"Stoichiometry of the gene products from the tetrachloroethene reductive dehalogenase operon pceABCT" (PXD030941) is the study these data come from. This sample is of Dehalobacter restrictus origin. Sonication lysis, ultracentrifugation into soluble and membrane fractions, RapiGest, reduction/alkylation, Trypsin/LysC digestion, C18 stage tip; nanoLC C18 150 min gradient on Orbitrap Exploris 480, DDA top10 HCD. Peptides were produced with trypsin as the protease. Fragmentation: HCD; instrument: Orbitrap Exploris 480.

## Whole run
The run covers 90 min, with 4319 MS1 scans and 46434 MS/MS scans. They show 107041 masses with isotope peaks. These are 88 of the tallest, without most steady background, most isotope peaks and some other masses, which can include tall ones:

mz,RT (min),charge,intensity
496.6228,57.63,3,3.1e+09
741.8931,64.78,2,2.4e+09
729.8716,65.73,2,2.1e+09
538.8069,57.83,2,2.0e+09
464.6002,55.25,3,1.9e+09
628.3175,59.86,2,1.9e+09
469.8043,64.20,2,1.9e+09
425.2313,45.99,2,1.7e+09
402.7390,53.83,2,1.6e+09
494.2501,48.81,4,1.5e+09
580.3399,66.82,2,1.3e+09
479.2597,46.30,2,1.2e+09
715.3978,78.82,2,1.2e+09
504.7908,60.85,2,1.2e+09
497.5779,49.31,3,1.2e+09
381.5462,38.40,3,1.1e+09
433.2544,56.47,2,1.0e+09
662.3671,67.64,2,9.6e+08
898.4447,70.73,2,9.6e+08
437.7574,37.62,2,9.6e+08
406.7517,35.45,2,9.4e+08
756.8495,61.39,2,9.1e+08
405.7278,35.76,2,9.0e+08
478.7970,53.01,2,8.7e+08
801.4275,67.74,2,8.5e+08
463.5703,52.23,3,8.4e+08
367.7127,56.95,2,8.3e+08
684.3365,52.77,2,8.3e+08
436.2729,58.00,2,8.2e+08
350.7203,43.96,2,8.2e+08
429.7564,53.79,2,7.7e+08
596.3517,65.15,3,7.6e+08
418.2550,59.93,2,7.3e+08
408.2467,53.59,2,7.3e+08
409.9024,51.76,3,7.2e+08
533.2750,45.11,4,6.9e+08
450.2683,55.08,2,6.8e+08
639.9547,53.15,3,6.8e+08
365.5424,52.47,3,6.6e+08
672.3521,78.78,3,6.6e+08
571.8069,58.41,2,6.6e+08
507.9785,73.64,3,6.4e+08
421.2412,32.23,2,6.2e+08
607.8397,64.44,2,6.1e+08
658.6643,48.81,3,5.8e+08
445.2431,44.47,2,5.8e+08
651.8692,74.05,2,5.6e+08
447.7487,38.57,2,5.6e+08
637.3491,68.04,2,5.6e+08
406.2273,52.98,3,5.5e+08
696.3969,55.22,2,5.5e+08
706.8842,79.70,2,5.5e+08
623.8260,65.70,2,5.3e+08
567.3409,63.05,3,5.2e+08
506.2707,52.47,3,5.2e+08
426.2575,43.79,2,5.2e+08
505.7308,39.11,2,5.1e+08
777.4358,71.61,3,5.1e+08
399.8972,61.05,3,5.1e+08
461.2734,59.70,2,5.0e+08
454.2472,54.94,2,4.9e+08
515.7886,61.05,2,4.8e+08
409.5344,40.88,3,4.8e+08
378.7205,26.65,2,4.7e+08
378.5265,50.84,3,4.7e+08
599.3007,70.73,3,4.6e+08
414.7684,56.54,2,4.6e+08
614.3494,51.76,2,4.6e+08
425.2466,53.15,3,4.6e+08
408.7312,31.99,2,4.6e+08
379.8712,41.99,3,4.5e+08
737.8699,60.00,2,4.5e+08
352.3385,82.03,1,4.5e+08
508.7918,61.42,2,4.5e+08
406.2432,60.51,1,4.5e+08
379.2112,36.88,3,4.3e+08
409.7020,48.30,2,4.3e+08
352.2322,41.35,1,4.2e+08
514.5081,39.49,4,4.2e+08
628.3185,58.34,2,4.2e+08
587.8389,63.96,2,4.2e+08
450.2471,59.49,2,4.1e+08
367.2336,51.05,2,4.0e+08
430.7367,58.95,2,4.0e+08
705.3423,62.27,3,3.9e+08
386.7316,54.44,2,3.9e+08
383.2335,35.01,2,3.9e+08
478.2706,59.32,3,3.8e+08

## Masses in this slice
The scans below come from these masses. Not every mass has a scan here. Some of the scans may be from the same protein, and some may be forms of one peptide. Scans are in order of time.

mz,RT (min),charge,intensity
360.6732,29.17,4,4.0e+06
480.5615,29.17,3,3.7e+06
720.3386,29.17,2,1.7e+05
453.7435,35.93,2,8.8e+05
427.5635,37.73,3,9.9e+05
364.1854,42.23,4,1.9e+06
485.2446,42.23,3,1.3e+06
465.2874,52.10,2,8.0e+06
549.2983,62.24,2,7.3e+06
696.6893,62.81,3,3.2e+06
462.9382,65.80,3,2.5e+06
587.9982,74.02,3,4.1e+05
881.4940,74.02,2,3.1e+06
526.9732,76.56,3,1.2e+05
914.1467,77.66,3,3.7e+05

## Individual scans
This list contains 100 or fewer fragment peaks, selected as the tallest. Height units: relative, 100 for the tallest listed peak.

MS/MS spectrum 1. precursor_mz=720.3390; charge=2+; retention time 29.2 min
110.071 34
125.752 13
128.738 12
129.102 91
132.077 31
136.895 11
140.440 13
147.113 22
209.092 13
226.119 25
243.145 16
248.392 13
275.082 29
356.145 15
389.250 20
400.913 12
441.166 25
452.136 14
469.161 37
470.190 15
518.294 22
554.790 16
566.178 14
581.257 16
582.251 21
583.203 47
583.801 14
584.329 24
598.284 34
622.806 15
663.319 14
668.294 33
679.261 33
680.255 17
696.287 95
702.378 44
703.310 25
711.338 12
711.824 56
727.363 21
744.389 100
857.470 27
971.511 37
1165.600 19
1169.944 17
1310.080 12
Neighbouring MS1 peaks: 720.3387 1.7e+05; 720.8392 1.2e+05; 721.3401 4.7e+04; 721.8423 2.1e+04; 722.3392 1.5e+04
Proposed sequence: NC(cam)GHNLPEENKK
Posterior probability: 99%
Fragment assignments: {"y1": 147.113, "y3": 389.250, "y4": 518.294, "y6": 744.389, "y7": 857.470, "y8": 971.511, "y9++": 554.790, "y10": 1165.600, "y11++": 663.319, "b2": 275.082, "b4": 469.161, "b5": 583.203, "b6": 696.287, "y1-H2O": 129.102, "y6-NH3": 727.363, "b4-NH3": 452.136, "b5-NH3": 566.178, "b6-NH3": 679.261, "a4": 441.166, "a6": 668.294, "precursor-H2O++": 711.338, "precursor-NH3++": 711.824, "int. NK": 243.145, "int. PEE": 356.145, "int. PEEN": 470.190, "int. PEENK": 598.284, "H immonium": 110.071}

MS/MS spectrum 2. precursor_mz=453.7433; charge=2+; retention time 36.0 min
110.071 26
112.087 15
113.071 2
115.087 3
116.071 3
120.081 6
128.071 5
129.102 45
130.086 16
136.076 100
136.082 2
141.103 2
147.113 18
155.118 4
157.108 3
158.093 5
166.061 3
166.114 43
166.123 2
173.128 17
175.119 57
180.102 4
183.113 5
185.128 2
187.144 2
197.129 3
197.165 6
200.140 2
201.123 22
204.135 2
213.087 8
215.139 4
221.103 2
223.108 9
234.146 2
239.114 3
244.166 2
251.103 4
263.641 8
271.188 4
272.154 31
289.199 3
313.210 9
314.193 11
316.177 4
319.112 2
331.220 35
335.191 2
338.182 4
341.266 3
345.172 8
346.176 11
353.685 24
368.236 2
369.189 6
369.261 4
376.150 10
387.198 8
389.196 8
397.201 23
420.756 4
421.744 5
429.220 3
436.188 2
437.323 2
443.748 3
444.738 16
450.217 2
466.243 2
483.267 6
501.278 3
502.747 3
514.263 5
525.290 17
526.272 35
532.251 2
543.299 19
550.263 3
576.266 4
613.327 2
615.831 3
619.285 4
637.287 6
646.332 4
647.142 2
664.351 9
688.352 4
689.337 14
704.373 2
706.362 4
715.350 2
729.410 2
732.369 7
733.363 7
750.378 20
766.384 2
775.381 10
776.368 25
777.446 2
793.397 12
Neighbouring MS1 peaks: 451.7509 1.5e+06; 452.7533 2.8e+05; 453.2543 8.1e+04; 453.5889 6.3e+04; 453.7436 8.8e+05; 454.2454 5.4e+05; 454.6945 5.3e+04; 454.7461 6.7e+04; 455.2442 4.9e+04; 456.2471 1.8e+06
Proposed sequence: LSYPDRR
Posterior probability: 98%
Fragment assignments: {"y1": 175.119, "y2": 331.220, "y4": 543.299, "y4++": 272.154, "y5": 706.362, "y5++": 353.685, "y6": 793.397, "y6++": 397.201, "b2": 201.123, "b5": 576.266, "b6": 732.369, "y1-H2O": 157.108, "y1-NH3": 158.093, "y2-H2O": 313.210, "y2-NH3": 314.193, "y3-NH3": 429.220, "y4-H2O": 525.290, "y4-NH3": 526.272, "y4-NH3++": 263.641, "y5-H2O": 688.352, "y5-NH3": 689.337, "y5-NH3++": 345.172, "y6-H2O": 775.381, "y6-NH3": 776.368, "b2-H2O": 183.113, "b3-H2O": 346.176, "a2": 173.128, "a6": 704.373, "precursor-H2O++": 444.738, "int. PD": 213.087, "int. SY-CO": 223.108, "int. SY": 251.103, "int. PDR": 369.189, "int. YPD": 376.150, "int. YPDR": 532.251, "R-NH3 immonium": 112.087, "Y immonium": 136.076}

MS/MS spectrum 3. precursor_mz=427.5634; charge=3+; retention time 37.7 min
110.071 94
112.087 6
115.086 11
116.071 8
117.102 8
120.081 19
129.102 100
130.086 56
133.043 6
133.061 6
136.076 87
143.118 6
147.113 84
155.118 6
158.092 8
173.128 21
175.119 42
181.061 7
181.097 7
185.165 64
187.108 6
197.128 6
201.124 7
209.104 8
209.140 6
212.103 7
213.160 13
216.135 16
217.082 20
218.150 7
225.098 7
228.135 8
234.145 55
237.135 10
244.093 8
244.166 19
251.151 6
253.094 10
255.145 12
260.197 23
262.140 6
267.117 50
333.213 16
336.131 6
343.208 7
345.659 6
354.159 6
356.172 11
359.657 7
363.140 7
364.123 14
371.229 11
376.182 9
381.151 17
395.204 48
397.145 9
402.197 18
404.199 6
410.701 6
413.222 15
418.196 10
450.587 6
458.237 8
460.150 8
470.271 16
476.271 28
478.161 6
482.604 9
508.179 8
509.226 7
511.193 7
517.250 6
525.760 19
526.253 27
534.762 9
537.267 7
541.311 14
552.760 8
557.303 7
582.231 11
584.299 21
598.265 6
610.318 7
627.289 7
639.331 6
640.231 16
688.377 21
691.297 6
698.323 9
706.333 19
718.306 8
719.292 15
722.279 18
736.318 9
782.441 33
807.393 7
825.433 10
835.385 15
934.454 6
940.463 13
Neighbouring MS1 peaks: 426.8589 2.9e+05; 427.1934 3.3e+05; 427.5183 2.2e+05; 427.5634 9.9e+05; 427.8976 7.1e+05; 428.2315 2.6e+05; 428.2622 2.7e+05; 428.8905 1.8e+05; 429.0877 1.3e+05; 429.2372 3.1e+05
Proposed sequence: IVQDHFAHVSK
Posterior probability: 99%
Fragment assignments: {"y1": 147.113, "y2": 234.145, "y3": 333.213, "y4": 470.271, "y5": 541.311, "y6": 688.377, "y7": 825.433, "y7++": 413.222, "y8": 940.463, "y9++": 534.762, "y10++": 584.299, "b2": 213.160, "y1-H2O": 129.102, "y1-NH3": 130.086, "y2-H2O": 216.135, "y9-H2O++": 525.760, "y9-NH3++": 526.253, "a2": 185.165, "int. HFA": 356.172, "int. QDH": 381.151, "int. AHVS": 395.204, "H immonium": 110.071, "F immonium": 120.081}

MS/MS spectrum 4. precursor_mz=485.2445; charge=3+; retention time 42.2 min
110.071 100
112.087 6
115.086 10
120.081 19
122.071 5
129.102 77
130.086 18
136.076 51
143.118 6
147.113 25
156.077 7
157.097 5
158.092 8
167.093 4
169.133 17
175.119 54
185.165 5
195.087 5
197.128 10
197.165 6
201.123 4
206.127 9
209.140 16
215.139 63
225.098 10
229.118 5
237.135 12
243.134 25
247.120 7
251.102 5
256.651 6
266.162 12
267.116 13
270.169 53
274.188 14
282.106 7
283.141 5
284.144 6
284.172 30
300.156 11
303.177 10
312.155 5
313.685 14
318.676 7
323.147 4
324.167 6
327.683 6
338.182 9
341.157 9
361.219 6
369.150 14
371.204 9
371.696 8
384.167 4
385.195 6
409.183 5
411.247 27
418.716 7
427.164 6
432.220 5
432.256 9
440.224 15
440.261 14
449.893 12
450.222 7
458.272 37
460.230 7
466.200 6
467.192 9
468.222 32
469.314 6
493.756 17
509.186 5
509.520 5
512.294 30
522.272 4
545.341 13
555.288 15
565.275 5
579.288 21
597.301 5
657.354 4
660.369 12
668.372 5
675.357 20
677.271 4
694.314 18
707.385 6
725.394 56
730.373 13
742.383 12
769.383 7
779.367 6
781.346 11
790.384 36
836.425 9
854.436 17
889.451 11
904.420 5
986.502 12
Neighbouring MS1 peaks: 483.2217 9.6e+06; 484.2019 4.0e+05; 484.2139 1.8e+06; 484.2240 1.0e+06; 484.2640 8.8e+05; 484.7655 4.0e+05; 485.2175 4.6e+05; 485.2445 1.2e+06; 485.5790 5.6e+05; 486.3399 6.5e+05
Proposed sequence: GSSHVPVDYTHVR
Posterior probability: 99%
Fragment assignments: {"y1": 175.119, "y2": 274.188, "y3": 411.247, "y3++": 206.127, "y4": 512.294, "y4++": 256.651, "y5": 675.357, "y5++": 338.182, "y6": 790.384, "y7": 889.451, "y8": 986.502, "y8++": 493.756, "b4": 369.150, "b5": 468.222, "b6": 565.275, "b6++": 283.141, "b8": 779.367, "y1-NH3": 158.092, "a4": 341.157, "a5": 440.224, "int. PVD": 312.155, "int. SHV": 324.167, "H immonium": 110.071, "R-NH3 immonium": 112.087, "Y immonium": 136.076}

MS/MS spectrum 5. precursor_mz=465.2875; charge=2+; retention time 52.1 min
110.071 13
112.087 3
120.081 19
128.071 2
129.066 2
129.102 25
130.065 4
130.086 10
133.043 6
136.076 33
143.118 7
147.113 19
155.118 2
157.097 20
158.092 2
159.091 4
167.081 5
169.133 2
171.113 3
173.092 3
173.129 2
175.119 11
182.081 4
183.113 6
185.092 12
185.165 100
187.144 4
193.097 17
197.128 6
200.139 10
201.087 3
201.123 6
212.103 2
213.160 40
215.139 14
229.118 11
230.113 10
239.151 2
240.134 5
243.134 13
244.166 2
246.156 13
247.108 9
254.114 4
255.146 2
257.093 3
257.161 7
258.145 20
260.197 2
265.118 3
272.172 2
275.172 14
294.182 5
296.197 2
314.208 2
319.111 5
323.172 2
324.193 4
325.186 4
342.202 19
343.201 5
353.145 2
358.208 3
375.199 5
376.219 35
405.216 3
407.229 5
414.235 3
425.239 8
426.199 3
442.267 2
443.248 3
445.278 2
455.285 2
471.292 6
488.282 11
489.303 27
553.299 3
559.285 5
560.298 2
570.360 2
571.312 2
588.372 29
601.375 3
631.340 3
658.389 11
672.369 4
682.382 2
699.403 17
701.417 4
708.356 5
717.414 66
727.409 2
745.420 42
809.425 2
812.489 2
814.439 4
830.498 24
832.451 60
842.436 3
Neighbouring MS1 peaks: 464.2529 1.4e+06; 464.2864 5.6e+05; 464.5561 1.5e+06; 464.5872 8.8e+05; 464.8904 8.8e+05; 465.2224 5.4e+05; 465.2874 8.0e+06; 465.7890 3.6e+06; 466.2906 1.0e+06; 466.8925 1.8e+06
Proposed sequence: VLEVLTQK
Posterior probability: 99%
Fragment assignments: {"y1": 147.113, "y2": 275.172, "y3": 376.219, "y4": 489.303, "y5": 588.372, "y6": 717.414, "y7": 830.498, "b2": 213.160, "b3": 342.202, "y1-H2O": 129.102, "y1-NH3": 130.086, "y2-H2O": 257.161, "y2-NH3": 258.145, "y3-H2O": 358.208, "y4-H2O": 471.292, "y5-H2O": 570.360, "y6-H2O": 699.403, "y7-H2O": 812.489, "b3-H2O": 324.193, "a2": 185.165, "a3": 314.208, "int. LT-CO": 187.144, "int. LT-H2O": 197.128, "int. EV-CO": 201.123, "int. TQ-H2O": 212.103, "int. LT": 215.139, "int. EV": 229.118, "int. TQ": 230.113, "int. LE": 243.134, "int. VLTQ": 442.267, "int. EVLT": 443.248, "int. LEVL": 455.285}

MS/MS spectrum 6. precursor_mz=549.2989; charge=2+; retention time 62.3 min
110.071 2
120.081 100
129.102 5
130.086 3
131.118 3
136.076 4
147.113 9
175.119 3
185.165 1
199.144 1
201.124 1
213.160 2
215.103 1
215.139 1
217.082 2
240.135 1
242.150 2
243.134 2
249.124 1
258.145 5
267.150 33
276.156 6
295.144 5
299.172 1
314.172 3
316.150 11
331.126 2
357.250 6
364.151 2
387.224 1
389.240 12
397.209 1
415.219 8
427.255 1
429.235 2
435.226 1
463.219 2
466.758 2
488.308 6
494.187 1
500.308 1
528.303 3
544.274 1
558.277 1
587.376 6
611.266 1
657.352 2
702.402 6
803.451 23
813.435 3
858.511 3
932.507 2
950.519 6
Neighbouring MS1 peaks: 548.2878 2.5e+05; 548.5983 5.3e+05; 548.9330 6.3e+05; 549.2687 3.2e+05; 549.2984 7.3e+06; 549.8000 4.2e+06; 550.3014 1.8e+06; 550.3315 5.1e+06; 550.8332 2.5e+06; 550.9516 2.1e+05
Proposed sequence: FFTDVVLEK
Posterior probability: 99%
Fragment assignments: {"y1": 147.113, "y2": 276.156, "y3": 389.240, "y4": 488.308, "y5": 587.376, "y6": 702.402, "y7": 803.451, "y8": 950.519, "b2": 295.144, "y1-H2O": 129.102, "y1-NH3": 130.086, "y2-H2O": 258.145, "y8-H2O": 932.507, "y8-H2O++": 466.758, "a2": 267.150, "int. VL-CO": 185.165, "int. VV": 199.144, "int. VL": 213.160, "int. DV": 215.103, "int. LE-CO": 215.139, "int. TD": 217.082, "int. LE": 243.134, "int. FT": 249.124, "int. DVV": 314.172, "int. TDV": 316.150, "int. FTD": 364.151, "int. TDVV": 415.219, "int. DVVL": 427.255, "int. FTDV": 463.219, "F immonium": 120.081}

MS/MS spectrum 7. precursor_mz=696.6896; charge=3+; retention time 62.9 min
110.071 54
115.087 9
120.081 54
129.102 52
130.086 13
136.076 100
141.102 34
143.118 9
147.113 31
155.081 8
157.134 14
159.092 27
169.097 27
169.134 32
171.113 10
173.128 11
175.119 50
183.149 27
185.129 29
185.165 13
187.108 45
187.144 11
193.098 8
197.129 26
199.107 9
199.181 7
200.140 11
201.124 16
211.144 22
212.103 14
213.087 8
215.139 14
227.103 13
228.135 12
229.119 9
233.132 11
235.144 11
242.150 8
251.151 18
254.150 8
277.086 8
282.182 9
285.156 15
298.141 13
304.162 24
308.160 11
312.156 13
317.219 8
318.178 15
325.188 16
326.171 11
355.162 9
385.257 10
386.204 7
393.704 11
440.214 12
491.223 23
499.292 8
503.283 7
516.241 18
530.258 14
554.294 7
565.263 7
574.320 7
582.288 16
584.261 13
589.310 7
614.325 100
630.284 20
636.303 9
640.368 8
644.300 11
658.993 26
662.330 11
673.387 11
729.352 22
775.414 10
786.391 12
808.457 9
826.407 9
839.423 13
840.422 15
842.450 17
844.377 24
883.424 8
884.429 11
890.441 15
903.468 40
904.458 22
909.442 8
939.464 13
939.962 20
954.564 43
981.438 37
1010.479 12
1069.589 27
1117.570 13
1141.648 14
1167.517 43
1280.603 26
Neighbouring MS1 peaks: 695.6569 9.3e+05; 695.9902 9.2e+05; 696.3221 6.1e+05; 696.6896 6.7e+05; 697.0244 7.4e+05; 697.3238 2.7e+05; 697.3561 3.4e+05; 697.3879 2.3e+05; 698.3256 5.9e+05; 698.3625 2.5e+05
Proposed sequence: LPAEGNLIIWHDDPNIDR
Posterior probability: 99%
Fragment assignments: {"y1": 175.119, "y5": 614.325, "y6": 729.352, "y7": 844.377, "y8": 981.438, "y8++": 491.223, "y9": 1167.517, "y9++": 584.261, "y10": 1280.603, "y14++": 839.423, "y16++": 939.464, "y17+++": 658.993, "b2": 211.144, "b3": 282.182, "b6": 582.288, "b8": 808.457, "b14++": 786.391, "y3-NH3": 386.204, "b6-NH3": 565.263, "a2": 183.149, "a6": 554.294, "int. GNL": 285.156, "int. PAE": 298.141, "int. PAEG": 355.162, "H immonium": 110.071, "W immonium": 159.092, "y16++ isotope": 939.962}
Probably mixed in: NPIDPALVAENLK (2+, m/z 697.39): y1 147.113, b2 212.103, b3 325.188, b4 440.214, y4 503.283, y5 574.320, y6 673.387, y9 954.564, y10 1069.589

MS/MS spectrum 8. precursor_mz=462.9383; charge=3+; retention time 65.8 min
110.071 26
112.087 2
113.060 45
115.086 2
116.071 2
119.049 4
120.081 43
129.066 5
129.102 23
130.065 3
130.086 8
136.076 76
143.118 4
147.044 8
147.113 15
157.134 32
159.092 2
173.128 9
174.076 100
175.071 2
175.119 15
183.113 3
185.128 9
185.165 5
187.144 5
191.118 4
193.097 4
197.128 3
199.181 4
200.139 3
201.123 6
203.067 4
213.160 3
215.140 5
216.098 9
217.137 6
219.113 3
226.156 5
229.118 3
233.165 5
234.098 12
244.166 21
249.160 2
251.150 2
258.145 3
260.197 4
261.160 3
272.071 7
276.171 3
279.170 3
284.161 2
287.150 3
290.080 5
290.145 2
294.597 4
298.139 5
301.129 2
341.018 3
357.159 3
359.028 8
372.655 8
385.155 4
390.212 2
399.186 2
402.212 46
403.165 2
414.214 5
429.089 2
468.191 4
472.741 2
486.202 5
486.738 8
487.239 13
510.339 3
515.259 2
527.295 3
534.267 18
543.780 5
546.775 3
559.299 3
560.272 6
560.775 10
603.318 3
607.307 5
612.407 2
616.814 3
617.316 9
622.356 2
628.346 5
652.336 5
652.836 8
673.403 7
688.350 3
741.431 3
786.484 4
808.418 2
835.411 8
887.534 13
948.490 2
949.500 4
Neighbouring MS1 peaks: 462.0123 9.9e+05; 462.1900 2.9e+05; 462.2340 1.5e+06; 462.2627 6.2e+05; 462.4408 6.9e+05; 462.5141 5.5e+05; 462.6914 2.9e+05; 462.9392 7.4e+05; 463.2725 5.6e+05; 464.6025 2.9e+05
Proposed sequence: ALDSITLYHLLK
Posterior probability: 99%
Fragment assignments: {"y1": 147.113, "y2": 260.197, "y3++": 187.144, "y4": 510.339, "y5": 673.403, "y6": 786.484, "y7": 887.534, "b2": 185.128, "y1-H2O": 129.102, "y1-NH3": 130.086, "a2": 157.134, "int. LYH": 414.214, "int. TLYH": 515.259, "int. LYHL": 527.295, "H immonium": 110.071, "Y immonium": 136.076}

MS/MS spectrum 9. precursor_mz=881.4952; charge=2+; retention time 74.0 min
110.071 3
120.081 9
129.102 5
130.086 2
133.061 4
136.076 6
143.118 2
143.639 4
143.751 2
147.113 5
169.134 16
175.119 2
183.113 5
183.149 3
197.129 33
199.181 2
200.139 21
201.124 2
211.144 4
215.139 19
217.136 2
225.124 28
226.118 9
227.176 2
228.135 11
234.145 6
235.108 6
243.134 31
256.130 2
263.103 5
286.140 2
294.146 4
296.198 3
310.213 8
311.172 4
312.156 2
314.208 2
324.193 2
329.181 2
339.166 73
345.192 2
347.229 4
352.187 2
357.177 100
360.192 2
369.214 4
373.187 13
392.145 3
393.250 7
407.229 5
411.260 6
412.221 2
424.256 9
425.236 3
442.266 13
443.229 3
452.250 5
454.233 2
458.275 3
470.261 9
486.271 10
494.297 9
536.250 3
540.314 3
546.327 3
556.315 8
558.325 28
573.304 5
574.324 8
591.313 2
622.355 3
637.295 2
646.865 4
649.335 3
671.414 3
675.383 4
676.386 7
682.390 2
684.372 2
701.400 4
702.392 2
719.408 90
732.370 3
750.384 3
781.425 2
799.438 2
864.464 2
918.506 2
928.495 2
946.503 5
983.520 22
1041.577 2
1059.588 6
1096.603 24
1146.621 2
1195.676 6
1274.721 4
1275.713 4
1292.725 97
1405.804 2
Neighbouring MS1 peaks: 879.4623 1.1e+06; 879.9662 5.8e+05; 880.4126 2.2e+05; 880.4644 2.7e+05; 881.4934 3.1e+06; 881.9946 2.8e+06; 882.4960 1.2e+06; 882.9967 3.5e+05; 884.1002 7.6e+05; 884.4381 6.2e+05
Proposed sequence: ELNIPVLTYPQFLSK
Posterior probability: 99%
Fragment assignments: {"y1": 147.113, "y2": 234.145, "y3": 347.229, "y4": 494.297, "y5": 622.355, "y6": 719.408, "y8": 983.520, "y9": 1096.603, "y10": 1195.676, "y11": 1292.725, "y11++": 646.865, "y12": 1405.804, "b2": 243.134, "b3": 357.177, "b4": 470.261, "y1-H2O": 129.102, "y1-NH3": 130.086, "y6-H2O": 701.400, "y7-H2O": 864.464, "y11-H2O": 1274.721, "b2-H2O": 225.124, "b3-H2O": 339.166, "b4-H2O": 452.250, "a2": 215.139, "a3": 329.181, "a4": 442.266, "int. PV-CO": 169.134, "int. LS-H2O": 183.113, "int. IP-CO": 183.149, "int. PV": 197.129, "int. LN-CO": 200.139, "int. LS": 201.124, "int. IP": 211.144, "int. PQ": 226.118, "int. LN": 228.135, "int. VLT-H2O": 296.198, "int. IPV": 310.213, "int. VLT": 314.208, "int. PQF": 373.187, "int. PVLT": 411.260, "int. NIPV": 424.256, "int. PQFL": 486.271, "int. YPQF": 536.250, "int. PQFLS": 573.304, "int. PVLTY": 574.324, "F immonium": 120.081, "Y immonium": 136.076}

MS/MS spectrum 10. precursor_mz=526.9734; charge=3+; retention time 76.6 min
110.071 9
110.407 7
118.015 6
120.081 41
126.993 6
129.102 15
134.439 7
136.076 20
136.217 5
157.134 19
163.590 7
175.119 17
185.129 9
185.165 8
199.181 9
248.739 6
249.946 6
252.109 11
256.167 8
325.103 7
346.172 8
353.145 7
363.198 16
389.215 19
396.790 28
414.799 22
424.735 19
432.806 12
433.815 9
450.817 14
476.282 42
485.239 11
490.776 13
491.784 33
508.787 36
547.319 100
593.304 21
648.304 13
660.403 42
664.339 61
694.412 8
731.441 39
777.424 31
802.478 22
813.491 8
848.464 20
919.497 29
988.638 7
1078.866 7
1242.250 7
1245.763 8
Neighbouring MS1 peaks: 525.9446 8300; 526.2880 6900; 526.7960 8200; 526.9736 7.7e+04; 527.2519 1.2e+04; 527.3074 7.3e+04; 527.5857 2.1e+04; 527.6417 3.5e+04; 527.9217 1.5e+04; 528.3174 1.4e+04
Proposed sequence: HNILDALAAIALTSR
Posterior probability: 90%
Fragment assignments: {"y1": 175.119, "y3": 363.198, "y4": 476.282, "y5": 547.319, "y6": 660.403, "y7": 731.441, "y8": 802.478, "b2": 252.109, "b5": 593.304, "b6": 664.339, "b7": 777.424, "b7++": 389.215, "b8": 848.464, "b8++": 424.735, "b9": 919.497, "y3-NH3": 346.172, "int. AL-CO": 157.134, "int. AL": 185.129, "int. ALA": 256.167, "H immonium": 110.071}

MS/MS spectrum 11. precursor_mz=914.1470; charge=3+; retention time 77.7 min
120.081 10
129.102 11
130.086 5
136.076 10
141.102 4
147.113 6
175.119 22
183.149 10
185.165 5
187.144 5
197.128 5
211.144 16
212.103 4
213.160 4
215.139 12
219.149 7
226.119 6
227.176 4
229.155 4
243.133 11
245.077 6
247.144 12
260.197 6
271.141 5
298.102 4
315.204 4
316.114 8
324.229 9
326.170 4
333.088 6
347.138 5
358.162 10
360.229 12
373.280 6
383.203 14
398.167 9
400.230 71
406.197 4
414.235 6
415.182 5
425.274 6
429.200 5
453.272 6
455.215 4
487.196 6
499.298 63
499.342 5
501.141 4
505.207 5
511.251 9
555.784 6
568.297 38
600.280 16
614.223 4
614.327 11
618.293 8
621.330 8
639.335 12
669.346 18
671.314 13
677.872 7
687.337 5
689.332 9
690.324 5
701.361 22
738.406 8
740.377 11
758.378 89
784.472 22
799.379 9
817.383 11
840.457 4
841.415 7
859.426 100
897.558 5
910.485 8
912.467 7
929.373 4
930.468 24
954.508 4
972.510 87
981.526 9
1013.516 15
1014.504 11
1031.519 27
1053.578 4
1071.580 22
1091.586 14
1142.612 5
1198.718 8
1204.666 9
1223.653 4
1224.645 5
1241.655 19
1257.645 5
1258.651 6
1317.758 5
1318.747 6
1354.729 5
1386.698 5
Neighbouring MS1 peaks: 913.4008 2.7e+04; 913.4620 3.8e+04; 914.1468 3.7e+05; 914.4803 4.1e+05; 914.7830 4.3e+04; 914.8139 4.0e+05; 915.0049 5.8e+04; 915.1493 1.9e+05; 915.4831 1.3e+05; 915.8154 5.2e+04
Proposed sequence: GTGMSALAQITPLIEDAVITGSDVPQR
Posterior probability: 99%
Fragment assignments: {"y1": 175.119, "y3": 400.230, "y4": 499.298, "y5": 614.327, "y6": 701.361, "y7": 758.378, "y8": 859.426, "y9": 972.510, "y10": 1071.580, "y11": 1142.612, "y12": 1257.645, "y13": 1386.698, "b4": 347.138, "b6": 505.207, "b7": 618.293, "b8": 689.332, "b9": 817.383, "b10": 930.468, "b11": 1031.519, "b13": 1241.655, "b14": 1354.729, "y3-NH3": 383.203, "y8-H2O": 841.415, "y9-H2O": 954.508, "b6-H2O": 487.196, "b7-H2O": 600.280, "b8-H2O": 671.314, "b9-H2O": 799.379, "b10-H2O": 912.467, "b11-H2O": 1013.516, "b13-H2O": 1223.653, "int. PL-CO": 183.149, "int. VI-CO": 185.165, "int. IT-CO": 187.144, "int. VP": 197.128, "int. PL": 211.144, "int. VI": 213.160, "int. IT": 215.139, "int. PQ": 226.119, "int. LI": 227.176, "int. IE": 243.133, "int. ED": 245.077, "int. EDA-H2O": 298.102, "int. EDA": 316.114, "int. PLI": 324.229, "int. IED": 358.162, "int. AQIT": 414.235, "int. EDAV": 415.182, "int. ITPL": 425.274, "int. IEDA": 429.200, "int. PLIE": 453.272, "int. PLIED": 568.297, "int. PLIEDA": 639.335, "y12 isotope": 1258.651}

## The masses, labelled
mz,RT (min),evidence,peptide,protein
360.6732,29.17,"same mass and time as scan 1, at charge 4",NC(cam)GHNLPEENKK,rplX
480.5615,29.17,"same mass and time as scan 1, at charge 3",NC(cam)GHNLPEENKK,rplX
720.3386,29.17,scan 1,NC(cam)GHNLPEENKK,rplX
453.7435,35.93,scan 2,LSYPDRR,murC
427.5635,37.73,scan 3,IVQDHFAHVSK,rqcH
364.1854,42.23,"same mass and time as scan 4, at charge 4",GSSHVPVDYTHVR,rqcH
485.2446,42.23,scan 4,GSSHVPVDYTHVR,rqcH
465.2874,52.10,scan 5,VLEVLTQK,rplX
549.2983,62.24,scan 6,FFTDVVLEK,murC
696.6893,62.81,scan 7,LPAEGNLIIWHDDPNIDR,murC
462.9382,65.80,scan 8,ALDSITLYHLLK,rqcH
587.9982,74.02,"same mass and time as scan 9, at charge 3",ELNIPVLTYPQFLSK,murC
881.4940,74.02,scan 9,ELNIPVLTYPQFLSK,murC
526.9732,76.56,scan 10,HNILDALAAIALTSR,murC
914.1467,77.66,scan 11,GTGMSALAQITPLIEDAVITGSDVPQR,murC

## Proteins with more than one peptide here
- Scans 1 and 5: 2 peptides of Large ribosomal subunit protein uL24 (rplX, A0A857DEG6). These scans cover residues 30-37 and 103-114 of its 114 residues.
- Scans 2, 6, 7, 9, 10 and 11: 6 peptides of UDP-N-acetylmuramate--L-alanine ligase (murC, A0A857DGT9). These scans cover residues 12-47, 84-98, 204-221, 273-287 and 340-346 of its 451 residues.
- Scans 3, 4 and 8: 3 peptides of Rqc2 homolog RqcH (rqcH, A0A857DIJ2). These scans cover residues 2-13, 315-325 and 552-564 of its 606 residues.